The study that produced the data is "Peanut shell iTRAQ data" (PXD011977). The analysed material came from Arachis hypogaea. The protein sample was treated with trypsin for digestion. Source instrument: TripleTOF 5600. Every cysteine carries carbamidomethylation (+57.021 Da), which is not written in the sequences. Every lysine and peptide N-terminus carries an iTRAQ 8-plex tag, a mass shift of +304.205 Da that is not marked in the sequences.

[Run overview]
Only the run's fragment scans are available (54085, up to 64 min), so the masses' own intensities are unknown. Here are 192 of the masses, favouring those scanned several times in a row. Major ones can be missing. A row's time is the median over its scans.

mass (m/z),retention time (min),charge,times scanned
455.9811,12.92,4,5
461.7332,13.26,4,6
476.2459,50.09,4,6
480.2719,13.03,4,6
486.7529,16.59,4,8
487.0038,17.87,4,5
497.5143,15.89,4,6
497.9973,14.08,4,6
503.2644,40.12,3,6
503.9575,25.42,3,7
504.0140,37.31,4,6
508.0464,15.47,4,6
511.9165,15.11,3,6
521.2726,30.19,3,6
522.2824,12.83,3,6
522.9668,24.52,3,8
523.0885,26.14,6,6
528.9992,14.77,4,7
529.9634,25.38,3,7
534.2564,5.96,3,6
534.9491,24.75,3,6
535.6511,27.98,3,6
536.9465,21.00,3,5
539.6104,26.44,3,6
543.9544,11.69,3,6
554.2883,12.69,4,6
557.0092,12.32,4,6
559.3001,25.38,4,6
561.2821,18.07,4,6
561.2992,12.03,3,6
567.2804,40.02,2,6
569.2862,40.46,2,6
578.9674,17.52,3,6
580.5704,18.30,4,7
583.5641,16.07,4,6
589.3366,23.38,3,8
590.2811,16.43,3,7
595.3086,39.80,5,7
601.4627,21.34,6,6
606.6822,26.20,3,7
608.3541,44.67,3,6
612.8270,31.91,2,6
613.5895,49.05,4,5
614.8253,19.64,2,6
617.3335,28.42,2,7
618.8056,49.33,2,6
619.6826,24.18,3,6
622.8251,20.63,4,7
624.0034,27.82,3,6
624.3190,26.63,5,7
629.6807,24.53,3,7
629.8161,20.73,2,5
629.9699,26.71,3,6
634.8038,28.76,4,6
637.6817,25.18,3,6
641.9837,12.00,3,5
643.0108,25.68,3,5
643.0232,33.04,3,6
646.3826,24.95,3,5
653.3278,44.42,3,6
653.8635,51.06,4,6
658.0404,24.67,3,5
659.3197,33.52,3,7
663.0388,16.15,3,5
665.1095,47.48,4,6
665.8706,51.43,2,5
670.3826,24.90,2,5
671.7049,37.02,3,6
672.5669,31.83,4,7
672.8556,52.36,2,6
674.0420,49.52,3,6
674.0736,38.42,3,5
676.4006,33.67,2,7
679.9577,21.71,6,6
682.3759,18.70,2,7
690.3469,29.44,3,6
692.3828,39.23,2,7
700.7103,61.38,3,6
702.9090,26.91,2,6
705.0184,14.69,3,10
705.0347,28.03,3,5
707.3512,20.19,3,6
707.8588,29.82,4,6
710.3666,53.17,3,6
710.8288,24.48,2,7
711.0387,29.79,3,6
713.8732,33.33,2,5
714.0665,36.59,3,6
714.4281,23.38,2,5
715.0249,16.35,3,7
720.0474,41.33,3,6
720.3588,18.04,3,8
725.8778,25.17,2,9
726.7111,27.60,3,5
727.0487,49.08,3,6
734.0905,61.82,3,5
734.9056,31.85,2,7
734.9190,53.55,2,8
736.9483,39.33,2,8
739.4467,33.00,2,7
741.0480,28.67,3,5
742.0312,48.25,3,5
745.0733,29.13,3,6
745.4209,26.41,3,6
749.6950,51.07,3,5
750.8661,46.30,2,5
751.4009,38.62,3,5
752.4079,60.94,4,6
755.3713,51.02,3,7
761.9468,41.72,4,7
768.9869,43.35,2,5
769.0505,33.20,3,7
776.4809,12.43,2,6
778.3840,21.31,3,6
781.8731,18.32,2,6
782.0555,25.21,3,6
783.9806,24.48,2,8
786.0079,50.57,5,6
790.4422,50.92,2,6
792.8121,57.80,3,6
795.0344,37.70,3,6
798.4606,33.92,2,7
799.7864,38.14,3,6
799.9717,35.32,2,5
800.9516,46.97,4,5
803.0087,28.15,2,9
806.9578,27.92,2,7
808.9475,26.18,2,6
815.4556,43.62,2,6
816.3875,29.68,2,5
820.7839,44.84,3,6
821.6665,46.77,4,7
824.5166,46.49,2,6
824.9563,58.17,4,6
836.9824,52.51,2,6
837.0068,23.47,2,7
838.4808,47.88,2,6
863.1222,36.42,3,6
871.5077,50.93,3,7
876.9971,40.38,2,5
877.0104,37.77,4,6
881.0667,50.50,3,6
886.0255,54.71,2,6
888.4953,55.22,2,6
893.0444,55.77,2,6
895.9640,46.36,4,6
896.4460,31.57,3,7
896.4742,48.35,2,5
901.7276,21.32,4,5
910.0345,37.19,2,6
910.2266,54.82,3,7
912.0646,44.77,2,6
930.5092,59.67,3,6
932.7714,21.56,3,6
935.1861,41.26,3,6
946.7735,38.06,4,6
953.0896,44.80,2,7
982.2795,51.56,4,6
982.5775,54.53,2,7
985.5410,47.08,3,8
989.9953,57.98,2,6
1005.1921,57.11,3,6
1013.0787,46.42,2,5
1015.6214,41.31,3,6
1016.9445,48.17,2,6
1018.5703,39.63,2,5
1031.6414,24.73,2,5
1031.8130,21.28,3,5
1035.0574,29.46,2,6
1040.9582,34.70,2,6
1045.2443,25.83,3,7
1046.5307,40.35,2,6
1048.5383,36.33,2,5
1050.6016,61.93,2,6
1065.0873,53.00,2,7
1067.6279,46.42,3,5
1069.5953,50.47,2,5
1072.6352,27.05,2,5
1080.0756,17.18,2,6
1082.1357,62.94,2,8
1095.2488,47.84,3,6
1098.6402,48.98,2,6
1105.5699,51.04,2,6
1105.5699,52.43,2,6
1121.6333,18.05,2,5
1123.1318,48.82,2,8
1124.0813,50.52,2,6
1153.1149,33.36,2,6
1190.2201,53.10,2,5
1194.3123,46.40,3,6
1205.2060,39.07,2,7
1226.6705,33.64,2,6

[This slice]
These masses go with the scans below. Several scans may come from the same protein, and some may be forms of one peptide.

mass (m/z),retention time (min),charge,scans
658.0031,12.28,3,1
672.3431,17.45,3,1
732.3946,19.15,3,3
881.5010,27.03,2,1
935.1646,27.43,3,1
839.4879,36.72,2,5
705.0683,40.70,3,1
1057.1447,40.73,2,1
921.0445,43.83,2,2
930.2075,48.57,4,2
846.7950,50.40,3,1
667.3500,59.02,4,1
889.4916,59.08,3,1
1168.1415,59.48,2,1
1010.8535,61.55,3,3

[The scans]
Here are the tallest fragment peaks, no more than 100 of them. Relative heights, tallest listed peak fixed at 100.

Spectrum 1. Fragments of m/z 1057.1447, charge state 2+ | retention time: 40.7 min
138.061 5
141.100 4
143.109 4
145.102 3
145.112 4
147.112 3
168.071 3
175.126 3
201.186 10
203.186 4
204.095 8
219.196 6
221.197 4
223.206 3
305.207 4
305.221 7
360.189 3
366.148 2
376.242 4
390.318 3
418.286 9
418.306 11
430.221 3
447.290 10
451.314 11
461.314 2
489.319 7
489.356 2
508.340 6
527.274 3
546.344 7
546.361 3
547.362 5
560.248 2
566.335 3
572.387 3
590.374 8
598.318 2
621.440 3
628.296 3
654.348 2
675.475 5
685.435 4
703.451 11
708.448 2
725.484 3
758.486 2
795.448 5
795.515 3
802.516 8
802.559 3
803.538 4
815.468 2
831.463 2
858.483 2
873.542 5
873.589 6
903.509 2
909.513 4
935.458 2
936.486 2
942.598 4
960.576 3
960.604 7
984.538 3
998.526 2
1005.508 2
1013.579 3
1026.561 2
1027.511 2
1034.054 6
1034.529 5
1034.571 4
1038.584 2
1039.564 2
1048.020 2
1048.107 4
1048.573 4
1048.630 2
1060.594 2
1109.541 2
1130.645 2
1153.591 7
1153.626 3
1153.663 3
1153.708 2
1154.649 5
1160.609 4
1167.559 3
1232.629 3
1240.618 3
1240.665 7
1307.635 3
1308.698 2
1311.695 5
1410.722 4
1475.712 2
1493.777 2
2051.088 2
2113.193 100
Assigned peaks: 305.207 tag ion, 418.286 b1, 451.314 y1, 508.340 y2, 590.374 b3, 685.435 b4-18, 703.451 b4, 708.448 y4, 802.516 b5, 909.513 y6, 942.598 b7-18, 960.604 b7, 1038.584 y7-18, 1039.564 y7-17, 1048.107 parent-18(2+), 1048.630 parent-17(2+), 1153.663 y8, 1240.665 y9, 1311.695 y10
Ranked matches:
* IATLVASPFNSSLGK (prob. 90%)
From: fructose-bisphosphatase (Ahy_B03g063337, A0A444ZWW0)

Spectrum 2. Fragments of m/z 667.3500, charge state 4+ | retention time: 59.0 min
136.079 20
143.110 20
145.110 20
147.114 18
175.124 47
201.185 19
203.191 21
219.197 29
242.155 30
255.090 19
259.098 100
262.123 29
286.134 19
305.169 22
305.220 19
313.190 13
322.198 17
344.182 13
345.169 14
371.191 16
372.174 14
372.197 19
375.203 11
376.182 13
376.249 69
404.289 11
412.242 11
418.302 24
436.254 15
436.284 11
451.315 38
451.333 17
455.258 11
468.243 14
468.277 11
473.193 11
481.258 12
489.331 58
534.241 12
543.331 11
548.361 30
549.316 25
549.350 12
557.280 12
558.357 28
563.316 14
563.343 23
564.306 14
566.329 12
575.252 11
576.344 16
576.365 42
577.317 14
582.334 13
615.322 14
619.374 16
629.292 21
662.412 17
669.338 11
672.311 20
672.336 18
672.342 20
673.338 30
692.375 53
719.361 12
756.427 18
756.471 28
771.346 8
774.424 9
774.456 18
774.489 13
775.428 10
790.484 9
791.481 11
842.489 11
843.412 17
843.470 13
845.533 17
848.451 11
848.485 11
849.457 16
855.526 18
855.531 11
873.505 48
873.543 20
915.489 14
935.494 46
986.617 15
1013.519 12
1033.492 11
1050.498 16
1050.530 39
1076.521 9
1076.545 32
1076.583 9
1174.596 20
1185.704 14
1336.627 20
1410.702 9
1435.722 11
Assigned peaks: 371.191 internal EQL, 376.249 b1, 468.243 y8(2+), 489.331 b2, 548.361 a3, 558.357 b3-18, 576.365 b3, 692.375 y5, 774.424 y6-17, 774.456 b5, 845.533 a6, 848.451 y7, 855.526 b6-18, 873.543 b6, 935.494 y8, 986.617 b7, 1033.492 y9-17, 1050.530 y9, 1185.704 b9, 1410.702 y12
Ranked matches:
* ALSPTVLQAAFNVDSGVEQLFR (prob. 99%)
From: Cupin type-1 domain-containing protein (Ahy_B08g094160, A0A444Y8A4)

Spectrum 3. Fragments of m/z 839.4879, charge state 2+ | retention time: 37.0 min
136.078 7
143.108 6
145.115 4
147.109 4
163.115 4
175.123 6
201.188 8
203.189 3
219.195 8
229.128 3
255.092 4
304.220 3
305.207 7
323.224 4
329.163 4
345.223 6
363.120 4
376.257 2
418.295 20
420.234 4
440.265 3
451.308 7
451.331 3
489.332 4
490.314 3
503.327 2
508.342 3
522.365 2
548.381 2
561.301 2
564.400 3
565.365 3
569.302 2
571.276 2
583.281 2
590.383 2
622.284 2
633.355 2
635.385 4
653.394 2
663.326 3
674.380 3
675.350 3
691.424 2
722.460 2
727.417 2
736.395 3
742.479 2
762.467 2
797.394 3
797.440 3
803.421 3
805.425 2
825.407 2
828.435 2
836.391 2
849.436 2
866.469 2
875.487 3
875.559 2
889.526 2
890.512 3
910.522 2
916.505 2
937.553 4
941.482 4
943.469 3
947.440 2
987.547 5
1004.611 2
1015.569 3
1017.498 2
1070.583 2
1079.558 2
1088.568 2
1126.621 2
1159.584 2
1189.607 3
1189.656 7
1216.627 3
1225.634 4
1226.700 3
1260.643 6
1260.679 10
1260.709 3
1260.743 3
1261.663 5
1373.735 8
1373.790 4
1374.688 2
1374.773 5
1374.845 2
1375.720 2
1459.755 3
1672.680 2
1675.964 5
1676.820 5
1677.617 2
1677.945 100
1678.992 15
Assigned peaks: 229.128 y2-17, 345.223 y3, 418.295 b1, 489.332 b2, 561.301 y5, 590.383 b3, 674.380 y6, 691.424 b4, 762.467 b5, 803.421 y7, 875.559 b6, 916.505 y8, 987.547 y9, 1004.611 b7, 1070.583 y10-18, 1189.656 y11, 1260.679 y12
Ranked matches:
* IATTALEITDVAR (prob. 99%)
From: Uncharacterized protein (Ahy_A03g011677, A0A445DRF1)

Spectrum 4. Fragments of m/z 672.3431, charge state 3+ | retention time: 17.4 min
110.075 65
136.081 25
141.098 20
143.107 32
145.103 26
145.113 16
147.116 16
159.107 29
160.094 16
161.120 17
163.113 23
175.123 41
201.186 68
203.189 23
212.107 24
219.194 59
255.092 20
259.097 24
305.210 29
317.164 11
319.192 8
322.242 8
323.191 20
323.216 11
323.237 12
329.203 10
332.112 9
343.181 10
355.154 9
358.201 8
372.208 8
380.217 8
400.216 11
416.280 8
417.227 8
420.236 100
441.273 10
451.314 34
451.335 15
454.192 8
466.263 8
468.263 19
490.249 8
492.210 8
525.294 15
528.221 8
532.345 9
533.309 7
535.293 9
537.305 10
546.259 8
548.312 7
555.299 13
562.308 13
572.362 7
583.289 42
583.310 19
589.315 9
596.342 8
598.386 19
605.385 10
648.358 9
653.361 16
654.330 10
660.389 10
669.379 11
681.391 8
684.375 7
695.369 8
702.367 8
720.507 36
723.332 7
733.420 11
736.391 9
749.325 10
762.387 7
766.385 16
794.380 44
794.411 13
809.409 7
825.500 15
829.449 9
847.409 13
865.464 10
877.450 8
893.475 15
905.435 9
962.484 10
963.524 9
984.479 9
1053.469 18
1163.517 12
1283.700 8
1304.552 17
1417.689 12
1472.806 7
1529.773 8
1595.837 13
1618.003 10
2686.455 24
Assigned peaks: 420.236 b1, 451.314 y1, 555.299 a2, 583.310 b2, 598.386 y2, 794.411 b4, 825.500 y4, 893.475 b5, 1417.689 b9, 1595.837 y10
Ranked matches:
* DYPNVCHNLFK (prob. 98%)
From: Pectinesterase inhibitor domain-containing protein (Ahy_B03g063663, A0A444ZXQ1)

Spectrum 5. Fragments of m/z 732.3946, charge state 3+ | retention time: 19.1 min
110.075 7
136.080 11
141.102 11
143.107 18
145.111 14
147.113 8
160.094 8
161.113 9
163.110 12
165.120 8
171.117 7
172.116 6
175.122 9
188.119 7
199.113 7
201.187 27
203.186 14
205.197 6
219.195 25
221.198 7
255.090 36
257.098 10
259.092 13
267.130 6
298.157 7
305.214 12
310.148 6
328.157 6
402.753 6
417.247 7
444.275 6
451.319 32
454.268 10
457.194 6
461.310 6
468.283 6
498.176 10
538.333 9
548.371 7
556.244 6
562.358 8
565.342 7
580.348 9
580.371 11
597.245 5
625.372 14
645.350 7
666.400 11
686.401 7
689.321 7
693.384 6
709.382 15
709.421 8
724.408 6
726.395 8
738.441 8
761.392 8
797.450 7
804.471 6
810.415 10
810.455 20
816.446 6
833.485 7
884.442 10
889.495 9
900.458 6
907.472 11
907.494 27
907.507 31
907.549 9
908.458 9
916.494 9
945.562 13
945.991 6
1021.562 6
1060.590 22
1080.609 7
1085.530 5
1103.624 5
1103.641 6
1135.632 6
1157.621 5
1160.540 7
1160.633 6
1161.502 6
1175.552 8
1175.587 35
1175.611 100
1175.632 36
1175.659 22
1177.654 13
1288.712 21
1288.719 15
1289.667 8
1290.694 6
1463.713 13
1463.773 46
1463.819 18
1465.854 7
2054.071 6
Assigned peaks: 305.214 tag ion, 451.319 y1, 457.194 internal PTEE, 461.310 b1, 562.358 y2-18, 580.371 y2, 686.401 b3-17, 693.384 b9(2+), 726.395 parent-18(3+), 810.455 y4, 889.495 y5-18, 907.507 y5, 945.562 b5, 1060.590 b6, 1135.632 y7, 1157.621 b7-18, 1175.611 b7, 1288.712 b8
Ranked matches:
* RLEELDDLPTEEK (prob. 99%)
From: fructose-bisphosphatase (Ahy_B03g063337, A0A444ZWW0)

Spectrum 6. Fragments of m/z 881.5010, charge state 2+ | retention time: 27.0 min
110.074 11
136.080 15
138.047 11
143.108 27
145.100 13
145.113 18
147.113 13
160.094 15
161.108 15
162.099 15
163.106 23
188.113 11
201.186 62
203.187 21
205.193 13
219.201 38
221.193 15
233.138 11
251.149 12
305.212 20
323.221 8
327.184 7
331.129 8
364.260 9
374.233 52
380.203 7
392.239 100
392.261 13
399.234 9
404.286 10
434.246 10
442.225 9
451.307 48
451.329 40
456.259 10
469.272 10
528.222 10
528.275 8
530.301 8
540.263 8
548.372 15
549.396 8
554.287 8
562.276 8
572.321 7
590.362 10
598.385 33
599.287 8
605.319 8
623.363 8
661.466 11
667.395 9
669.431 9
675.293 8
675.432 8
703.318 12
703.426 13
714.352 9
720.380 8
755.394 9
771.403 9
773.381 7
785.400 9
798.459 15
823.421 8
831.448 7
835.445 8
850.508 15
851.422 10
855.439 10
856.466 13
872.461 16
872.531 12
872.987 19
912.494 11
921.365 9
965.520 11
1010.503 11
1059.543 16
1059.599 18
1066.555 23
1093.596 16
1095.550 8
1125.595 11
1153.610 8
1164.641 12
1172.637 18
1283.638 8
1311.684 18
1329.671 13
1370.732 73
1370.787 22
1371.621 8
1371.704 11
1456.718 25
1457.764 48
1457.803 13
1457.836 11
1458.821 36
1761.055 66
Assigned peaks: 305.212 tag ion, 392.239 b1, 530.301 y6(2+), 598.385 y2, 669.431 y3, 675.432 a4, 703.426 b4, 798.459 y4, 850.508 b5, 872.987 parent-17(2+), 912.494 y5, 1093.596 b7, 1164.641 b8, 1311.684 b9, 1370.787 y9
Ranked matches:
* SPTLFNEAFK (prob. 99%)
From: Uncharacterized protein (Ahy_A03g011677, A0A445DRF1)

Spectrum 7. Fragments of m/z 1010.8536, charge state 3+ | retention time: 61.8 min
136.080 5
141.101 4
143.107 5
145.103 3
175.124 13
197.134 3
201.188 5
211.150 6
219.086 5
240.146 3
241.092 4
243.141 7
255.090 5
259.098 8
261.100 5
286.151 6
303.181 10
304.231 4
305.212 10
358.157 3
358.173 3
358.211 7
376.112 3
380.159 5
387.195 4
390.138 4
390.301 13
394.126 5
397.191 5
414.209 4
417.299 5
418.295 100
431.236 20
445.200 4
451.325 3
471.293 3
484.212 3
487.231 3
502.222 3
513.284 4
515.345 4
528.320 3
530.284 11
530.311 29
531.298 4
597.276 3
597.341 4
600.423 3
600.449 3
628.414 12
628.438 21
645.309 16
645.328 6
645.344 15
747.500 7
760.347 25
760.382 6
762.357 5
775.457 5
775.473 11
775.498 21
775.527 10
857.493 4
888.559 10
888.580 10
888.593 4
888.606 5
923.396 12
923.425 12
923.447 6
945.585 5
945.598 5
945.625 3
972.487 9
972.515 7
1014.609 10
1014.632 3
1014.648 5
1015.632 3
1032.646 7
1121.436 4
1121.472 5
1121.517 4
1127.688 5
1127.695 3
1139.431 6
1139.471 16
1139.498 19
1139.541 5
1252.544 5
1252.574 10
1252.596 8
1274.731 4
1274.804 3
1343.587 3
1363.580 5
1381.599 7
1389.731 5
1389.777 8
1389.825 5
Assigned peaks: 286.151 y2-17, 303.181 y2, 305.212 tag ion, 358.157 internal LED, 358.211 internal PLF, 390.301 a1, 394.126 internal YDD, 414.209 y3-17, 418.295 b1, 431.236 y3, 471.293 internal PLFL, 513.284 y4-17, 515.345 b2, 530.311 y4, 600.449 a3, 628.438 b3, 645.328 y5, 747.500 a4, 760.347 y6, 775.498 b4, 888.580 b5, 923.425 y7, 945.598 b6, 1014.632 b7-18, 1015.632 b7-18 M+1, 1032.646 b7, 1121.472 y9-18, 1127.695 b8-18, 1139.498 y9, 1252.574 y10, 1381.599 y11, 1389.777 b10
Ranked matches:
* LPLFLGSLEDMEELESYDDVQQR (prob. 99%)
From: fructose-bisphosphatase (Ahy_B03g063337, A0A444ZWW0)

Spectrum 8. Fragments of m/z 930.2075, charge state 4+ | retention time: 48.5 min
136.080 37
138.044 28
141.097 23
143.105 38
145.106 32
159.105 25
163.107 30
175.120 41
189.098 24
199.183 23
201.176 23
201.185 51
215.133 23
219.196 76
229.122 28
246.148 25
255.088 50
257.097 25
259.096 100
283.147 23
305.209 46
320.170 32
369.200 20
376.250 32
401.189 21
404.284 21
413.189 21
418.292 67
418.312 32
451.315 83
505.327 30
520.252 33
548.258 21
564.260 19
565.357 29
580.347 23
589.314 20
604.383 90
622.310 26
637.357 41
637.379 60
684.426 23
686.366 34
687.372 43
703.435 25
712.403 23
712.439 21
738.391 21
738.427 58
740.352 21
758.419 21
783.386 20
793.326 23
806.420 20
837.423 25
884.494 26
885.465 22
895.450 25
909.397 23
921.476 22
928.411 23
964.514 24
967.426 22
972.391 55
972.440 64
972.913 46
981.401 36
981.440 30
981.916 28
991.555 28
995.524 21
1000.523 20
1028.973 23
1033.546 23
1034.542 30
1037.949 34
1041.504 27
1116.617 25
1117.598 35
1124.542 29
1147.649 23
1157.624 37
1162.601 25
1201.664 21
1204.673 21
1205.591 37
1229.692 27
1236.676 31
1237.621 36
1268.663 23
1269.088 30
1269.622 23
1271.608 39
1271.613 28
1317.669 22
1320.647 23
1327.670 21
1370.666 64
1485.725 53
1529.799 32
Assigned peaks: 305.209 tag ion, 418.292 b1, 451.315 y1, 565.357 b2, 580.347 y2, 637.379 y3, 684.426 a3, 712.439 b3, 738.427 y4, 909.397 b12(2+), 964.514 b5, 972.440 b14-18(2+), 972.913 b14-17(2+), 981.440 b14(2+), 1028.973 b15-18(2+), 1037.949 b15(2+), 1124.542 b6, 1271.613 b7, 1370.666 b8, 1485.725 b9
Ranked matches:
* LFFHDCFVN(deam)GCDGSILLDDTSNFTGEK (prob. 75%)
* LFFHDCFVNGCDGSILLDDTSN(deam)FTGEK (prob. 5%)
* LFFHDCFVNGCDGSILLDDTSNFTGEK picked at isotope +1 (prob. 5%)
Either deamidation, or the instrument picked a heavier isotope.
From: Peroxidase (Ahy_A10g048712, A0A445B5N9)

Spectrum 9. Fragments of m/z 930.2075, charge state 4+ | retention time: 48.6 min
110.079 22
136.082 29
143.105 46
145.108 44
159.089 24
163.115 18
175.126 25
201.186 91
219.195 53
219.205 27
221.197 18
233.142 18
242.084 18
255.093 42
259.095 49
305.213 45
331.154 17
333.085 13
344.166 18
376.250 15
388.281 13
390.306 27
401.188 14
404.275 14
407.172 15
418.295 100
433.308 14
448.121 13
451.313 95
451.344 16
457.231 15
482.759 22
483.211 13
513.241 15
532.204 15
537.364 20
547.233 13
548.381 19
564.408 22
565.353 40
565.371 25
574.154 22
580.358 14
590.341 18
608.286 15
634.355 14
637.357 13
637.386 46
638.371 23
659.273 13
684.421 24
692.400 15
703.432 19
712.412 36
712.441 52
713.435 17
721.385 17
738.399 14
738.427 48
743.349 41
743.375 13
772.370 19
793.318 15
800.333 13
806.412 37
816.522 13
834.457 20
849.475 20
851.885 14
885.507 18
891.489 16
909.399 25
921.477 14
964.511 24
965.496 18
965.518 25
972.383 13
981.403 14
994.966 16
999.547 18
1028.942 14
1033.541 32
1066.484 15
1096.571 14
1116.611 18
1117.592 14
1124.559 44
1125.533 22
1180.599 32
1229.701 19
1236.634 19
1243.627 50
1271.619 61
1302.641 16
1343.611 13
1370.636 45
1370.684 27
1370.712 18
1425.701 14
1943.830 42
Assigned peaks: 305.213 tag ion, 333.085 internal N(deam)GC, 390.306 a1, 407.172 internal CFV, 418.295 b1, 433.308 y1-18, 451.313 y1, 457.231 internal LLDD, 482.759 b5(2+), 537.364 a2, 565.371 b2, 580.358 y2, 637.386 y3, 712.441 b3, 738.427 y4, 743.349 b9(2+), 851.885 b11(2+), 885.507 y5, 909.399 b12(2+), 964.511 b5, 965.518 b5 M+1, 999.547 y6, 1124.559 b6, 1243.627 a7, 1271.619 b7, 1302.641 y9, 1370.684 b8, 1943.830 b14-18
Ranked matches:
* LFFHDCFVN(deam)GCDGSILLDDTSNFTGEK (prob. 90%)
From: Peroxidase (Ahy_A10g048712, A0A445B5N9)

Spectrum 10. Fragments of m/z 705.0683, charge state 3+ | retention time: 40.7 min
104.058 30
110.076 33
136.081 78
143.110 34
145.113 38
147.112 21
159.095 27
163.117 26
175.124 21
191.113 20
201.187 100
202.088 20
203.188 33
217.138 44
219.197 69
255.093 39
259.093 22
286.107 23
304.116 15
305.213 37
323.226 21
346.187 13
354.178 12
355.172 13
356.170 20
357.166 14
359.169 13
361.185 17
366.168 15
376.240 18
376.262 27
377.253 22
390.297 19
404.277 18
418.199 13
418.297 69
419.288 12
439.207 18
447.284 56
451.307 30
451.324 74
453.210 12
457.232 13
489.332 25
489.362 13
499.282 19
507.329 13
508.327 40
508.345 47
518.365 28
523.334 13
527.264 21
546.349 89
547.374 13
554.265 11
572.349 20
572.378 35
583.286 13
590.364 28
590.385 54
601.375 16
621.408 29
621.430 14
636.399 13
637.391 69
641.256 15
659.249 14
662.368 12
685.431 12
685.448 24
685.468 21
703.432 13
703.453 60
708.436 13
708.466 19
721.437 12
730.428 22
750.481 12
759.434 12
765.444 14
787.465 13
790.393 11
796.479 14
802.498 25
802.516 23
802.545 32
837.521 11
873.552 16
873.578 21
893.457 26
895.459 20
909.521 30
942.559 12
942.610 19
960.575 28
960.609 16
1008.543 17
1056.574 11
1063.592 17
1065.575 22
Same neutral mass as scan 1, in a different charge state and at about the same time. Recurring here: scan 1's b1, b3, b4, b7, y1, y2 and y6.
Assigned peaks: 305.213 tag ion, 390.297 a1, 418.297 b1, 451.324 y1, 489.332 b2, 508.345 y2, 572.378 b3-18, 590.385 b3, 621.430 y3, 685.448 b4-18, 703.453 b4, 708.466 y4, 802.545 b5, 873.578 b6, 909.521 y6, 942.610 b7-18, 960.609 b7
Ranked matches:
* IATLVASPFNSSLGK (prob. 99%)
From: fructose-bisphosphatase (Ahy_B03g063337, A0A444ZWW0)

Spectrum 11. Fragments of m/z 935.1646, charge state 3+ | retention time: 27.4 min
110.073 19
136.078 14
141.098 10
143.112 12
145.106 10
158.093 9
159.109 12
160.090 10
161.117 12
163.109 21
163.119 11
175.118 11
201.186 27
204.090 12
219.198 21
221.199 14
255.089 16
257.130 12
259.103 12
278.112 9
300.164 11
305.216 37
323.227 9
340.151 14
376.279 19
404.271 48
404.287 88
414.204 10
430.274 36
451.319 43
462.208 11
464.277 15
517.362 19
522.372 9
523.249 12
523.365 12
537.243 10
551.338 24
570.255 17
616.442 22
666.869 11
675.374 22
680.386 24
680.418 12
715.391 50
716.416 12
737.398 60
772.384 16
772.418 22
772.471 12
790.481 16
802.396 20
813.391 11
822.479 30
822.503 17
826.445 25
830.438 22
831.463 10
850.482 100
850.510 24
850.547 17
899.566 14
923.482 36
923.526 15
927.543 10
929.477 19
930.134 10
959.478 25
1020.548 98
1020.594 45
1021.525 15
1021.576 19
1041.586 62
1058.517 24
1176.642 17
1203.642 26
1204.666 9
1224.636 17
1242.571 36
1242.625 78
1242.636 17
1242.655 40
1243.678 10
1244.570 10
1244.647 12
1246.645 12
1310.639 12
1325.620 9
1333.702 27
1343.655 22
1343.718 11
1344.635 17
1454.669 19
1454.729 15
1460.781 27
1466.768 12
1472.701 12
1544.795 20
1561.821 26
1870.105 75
Assigned peaks: 110.073 H immonium, 136.078 Y immonium, 158.093 y1-17, 175.118 y1, 300.164 y3-17, 376.279 a1, 404.287 b1, 430.274 y4, 464.277 b6(2+), 517.362 b2, 616.442 b3, 666.869 b9(2+), 772.418 b11-18(2+), 830.438 y8, 899.566 a6, 927.543 b6, 929.477 parent-17(3+), 959.478 y9, 1041.586 b7, 1204.666 b8, 1224.636 y12-18, 1242.636 y12, 1343.655 y13, 1454.729 y14-17, 1460.781 b10, 1544.795 b11-17, 1561.821 b11
Ranked matches:
* VIVSSHNYQQTPSVEDLGDLAAR (prob. 99%)
From: Uncharacterized protein (Ahy_A03g011677, A0A445DRF1)

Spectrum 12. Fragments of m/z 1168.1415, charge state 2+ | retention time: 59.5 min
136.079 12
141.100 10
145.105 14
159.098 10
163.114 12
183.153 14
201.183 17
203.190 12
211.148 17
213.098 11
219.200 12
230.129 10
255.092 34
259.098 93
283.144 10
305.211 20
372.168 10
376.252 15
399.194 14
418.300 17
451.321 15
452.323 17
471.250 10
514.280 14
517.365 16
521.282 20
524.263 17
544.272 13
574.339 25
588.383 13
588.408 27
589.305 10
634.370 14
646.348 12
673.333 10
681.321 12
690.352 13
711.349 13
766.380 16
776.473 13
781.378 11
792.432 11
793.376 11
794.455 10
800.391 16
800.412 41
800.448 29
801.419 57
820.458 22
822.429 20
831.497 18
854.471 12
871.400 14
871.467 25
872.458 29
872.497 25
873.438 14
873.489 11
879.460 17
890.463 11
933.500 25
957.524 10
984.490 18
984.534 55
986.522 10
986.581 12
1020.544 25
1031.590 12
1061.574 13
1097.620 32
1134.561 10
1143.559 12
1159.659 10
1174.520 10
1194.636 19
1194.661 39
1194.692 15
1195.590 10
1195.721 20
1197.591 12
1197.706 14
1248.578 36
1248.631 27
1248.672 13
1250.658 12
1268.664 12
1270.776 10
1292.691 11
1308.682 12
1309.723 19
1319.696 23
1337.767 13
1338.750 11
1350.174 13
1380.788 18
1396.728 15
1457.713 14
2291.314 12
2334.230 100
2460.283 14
Assigned peaks: none made
Ranked matches: unidentified

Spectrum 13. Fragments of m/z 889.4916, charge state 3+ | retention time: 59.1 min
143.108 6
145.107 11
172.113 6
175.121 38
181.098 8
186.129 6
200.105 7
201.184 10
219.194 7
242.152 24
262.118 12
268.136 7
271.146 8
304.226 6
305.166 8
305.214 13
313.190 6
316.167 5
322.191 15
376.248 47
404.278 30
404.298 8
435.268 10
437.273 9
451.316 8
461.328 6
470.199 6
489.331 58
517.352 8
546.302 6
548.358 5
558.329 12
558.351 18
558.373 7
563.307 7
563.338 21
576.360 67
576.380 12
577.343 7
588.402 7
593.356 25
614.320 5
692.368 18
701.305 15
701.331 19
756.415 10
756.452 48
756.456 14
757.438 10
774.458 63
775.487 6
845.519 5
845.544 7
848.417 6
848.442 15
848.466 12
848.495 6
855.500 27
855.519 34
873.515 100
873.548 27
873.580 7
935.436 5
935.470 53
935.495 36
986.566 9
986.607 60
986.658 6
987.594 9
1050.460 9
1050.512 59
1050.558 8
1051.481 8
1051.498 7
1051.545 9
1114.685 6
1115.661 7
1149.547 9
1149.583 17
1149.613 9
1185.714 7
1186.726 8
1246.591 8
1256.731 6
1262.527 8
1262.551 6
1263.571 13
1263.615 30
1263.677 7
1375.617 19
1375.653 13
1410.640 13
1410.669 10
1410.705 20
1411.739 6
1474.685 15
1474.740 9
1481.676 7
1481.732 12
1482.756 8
Same neutral mass as scan 2, at another charge and at about the same time. The peaks in common include scan 2's b6, b7, b9, y5, y7, y8, y9 and y12.
Assigned peaks: 175.121 y1, 262.118 internal FN, 305.166 y2-17, 322.191 y2, 376.248 b1, 435.268 y3, 489.331 b2, 546.302 y4-17, 558.351 b3-18, 563.338 y4, 576.360 b3, 692.368 y5, 756.456 b5-18, 774.458 b5, 848.466 y7, 855.519 b6-18, 873.548 b6, 935.495 y8, 986.607 b7, 1050.512 y9, 1114.685 b8, 1149.583 y10, 1185.714 b9, 1186.726 b9 M+1, 1246.591 y11-17, 1256.731 b10, 1263.615 y11, 1410.705 y12, 1481.732 y13
Ranked matches:
* ALSPTVLQAAFNVDSGVEQLFR (prob. 99%)
From: Cupin type-1 domain-containing protein (Ahy_B08g094160, A0A444Y8A4)

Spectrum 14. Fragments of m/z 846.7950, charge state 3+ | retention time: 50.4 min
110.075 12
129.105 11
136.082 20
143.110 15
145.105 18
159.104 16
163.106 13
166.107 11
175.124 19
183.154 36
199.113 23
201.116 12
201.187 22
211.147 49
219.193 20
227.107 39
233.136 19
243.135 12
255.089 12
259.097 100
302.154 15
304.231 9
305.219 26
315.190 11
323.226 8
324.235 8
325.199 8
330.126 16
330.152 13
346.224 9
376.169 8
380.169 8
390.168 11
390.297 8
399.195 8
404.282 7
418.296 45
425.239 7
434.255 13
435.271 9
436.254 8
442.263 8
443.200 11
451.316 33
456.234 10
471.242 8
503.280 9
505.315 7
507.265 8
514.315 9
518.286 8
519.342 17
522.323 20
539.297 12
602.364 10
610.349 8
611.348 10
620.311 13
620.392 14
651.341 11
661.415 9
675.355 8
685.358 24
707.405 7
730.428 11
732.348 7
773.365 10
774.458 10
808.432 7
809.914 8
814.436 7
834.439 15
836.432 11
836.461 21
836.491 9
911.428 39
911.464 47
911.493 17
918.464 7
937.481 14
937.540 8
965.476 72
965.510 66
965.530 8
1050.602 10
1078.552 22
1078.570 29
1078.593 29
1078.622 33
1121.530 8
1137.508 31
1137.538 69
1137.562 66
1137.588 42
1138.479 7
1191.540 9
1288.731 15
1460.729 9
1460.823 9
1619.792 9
Assigned peaks: 390.168 internal PEY, 390.297 a1, 399.195 y6-17(2+), 418.296 b1, 435.271 y3, 456.234 y7(2+), 519.342 b2, 620.392 b3, 836.461 b5, 911.464 y7, 965.510 b6, 1050.602 a7, 1078.593 b7, 1137.562 y9, 1288.731 b9
Ranked matches:
* ITTSEEIPLIPEPEYSFLR (prob. 99%)
From: UDENN domain-containing protein (Ahy_A03g014309, A0A445DXG1)

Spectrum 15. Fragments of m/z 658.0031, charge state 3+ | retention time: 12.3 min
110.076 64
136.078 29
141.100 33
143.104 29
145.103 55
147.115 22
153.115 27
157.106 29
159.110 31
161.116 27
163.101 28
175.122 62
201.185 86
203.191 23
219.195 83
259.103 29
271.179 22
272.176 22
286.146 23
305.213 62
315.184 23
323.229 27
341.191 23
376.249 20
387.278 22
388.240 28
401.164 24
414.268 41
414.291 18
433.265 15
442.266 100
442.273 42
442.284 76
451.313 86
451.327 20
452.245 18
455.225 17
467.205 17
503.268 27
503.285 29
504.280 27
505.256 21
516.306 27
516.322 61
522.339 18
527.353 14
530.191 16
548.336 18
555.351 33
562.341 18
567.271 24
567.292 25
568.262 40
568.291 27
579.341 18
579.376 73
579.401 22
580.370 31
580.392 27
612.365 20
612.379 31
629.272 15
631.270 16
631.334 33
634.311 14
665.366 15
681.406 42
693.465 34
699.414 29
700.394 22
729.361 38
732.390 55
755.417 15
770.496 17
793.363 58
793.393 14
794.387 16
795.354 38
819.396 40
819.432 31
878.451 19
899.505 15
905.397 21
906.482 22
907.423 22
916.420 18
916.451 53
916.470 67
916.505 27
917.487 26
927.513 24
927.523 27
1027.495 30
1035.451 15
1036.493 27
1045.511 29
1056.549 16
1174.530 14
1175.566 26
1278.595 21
Assigned peaks: 175.122 y1, 271.179 y2-17, 305.213 tag ion, 387.278 y3, 442.273 b1, 516.306 y4, 527.353 a2, 555.351 b2, 612.379 b3, 631.334 y5, 681.406 b4-18, 699.414 b4, 732.390 y6, 793.393 b12(2+), 819.432 y7, 916.470 y8, 927.523 b6, 1027.495 y9-18, 1045.511 y9, 1056.549 b7
Ranked matches:
* HIGSVEEPSTDEVIR (prob. 99%)
From: Apoptosis inhibitor 5 (Ahy_A03g011478, A0A445DQT5)

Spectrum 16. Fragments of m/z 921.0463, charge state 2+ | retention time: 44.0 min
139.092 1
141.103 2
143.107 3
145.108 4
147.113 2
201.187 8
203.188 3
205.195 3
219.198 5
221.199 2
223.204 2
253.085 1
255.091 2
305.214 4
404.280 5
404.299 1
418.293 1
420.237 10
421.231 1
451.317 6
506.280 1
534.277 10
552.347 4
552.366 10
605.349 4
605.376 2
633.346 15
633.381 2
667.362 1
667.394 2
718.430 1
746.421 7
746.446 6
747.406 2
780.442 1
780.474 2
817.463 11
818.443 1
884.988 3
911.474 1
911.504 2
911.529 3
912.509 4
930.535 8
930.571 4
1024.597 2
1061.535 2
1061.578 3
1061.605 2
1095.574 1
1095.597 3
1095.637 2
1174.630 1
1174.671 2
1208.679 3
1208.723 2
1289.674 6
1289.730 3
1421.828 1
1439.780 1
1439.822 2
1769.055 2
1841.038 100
Assigned peaks: 305.214 tag ion, 420.237 b1, 451.317 y1, 506.280 a2, 534.277 b2, 552.366 y2, 605.349 a3, 633.346 b3, 667.394 y3, 746.446 b4, 780.474 y4, 817.463 b5, 911.529 y5, 912.509 parent-17(2+), 930.571 b6, 1024.597 y6, 1061.605 b7, 1095.637 y7, 1174.671 b8, 1208.723 y8, 1289.730 b9, 1421.828 y10
Ranked matches:
* DNVIAIMLDTK (prob. 99%)
From: Pyruvate kinase (DS421_19g676130, A0A6B9VHT6)

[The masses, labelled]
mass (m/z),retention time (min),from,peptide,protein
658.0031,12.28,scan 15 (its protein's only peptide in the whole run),HIGSVEEPSTDEVIR,Apoptosis inhibitor 5 (A0A445DQT5) (rests on one peptide)
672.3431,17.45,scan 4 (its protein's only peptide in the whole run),DYPNVCHNLFK,Pectinesterase inhibitor domain-containing protein (A0A444ZXQ1) (rests on one peptide)
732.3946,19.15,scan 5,RLEELDDLPTEEK,fructose-bisphosphatase (A0A444ZWW0)
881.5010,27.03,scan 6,SPTLFNEAFK,Uncharacterized protein (A0A445DRF1)
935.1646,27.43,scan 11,VIVSSHNYQQTPSVEDLGDLAAR,Uncharacterized protein (A0A445DRF1)
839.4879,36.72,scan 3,IATTALEITDVAR,Uncharacterized protein (A0A445DRF1)
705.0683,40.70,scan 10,IATLVASPFNSSLGK,fructose-bisphosphatase (A0A444ZWW0)
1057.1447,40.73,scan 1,IATLVASPFNSSLGK,fructose-bisphosphatase (A0A444ZWW0)
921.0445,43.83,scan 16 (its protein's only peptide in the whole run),DNVIAIMLDTK,Pyruvate kinase (A0A6B9VHT6) (rests on one peptide)
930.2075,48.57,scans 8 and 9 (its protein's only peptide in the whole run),LFFHDCFVN(deam)GCDGSILLDDTSNFTGEK,Peroxidase (A0A445B5N9) (rests on one peptide)
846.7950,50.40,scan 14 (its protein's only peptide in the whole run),ITTSEEIPLIPEPEYSFLR,UDENN domain-containing protein (A0A445DXG1) (rests on one peptide)
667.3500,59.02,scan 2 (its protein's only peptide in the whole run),ALSPTVLQAAFNVDSGVEQLFR,Cupin type-1 domain-containing protein (A0A444Y8A4) (rests on one peptide)
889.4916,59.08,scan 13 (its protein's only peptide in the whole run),ALSPTVLQAAFNVDSGVEQLFR,Cupin type-1 domain-containing protein (A0A444Y8A4) (rests on one peptide)
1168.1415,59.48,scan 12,unknown,-
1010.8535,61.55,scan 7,LPLFLGSLEDMEELESYDDVQQR,fructose-bisphosphatase (A0A444ZWW0)

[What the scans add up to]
- Scans 1, 5, 7 and 10: 3 peptides of fructose-bisphosphatase (Ahy_B03g063337, A0A444ZWW0). These scans cover residues 41-55, 139-151 and 313-335 of its 342 residues.
- Scans 3, 6 and 11: 3 peptides of Uncharacterized protein (Ahy_A03g011677, A0A445DRF1). These scans cover residues 140-162, 173-185 and 341-350 of its 917 residues.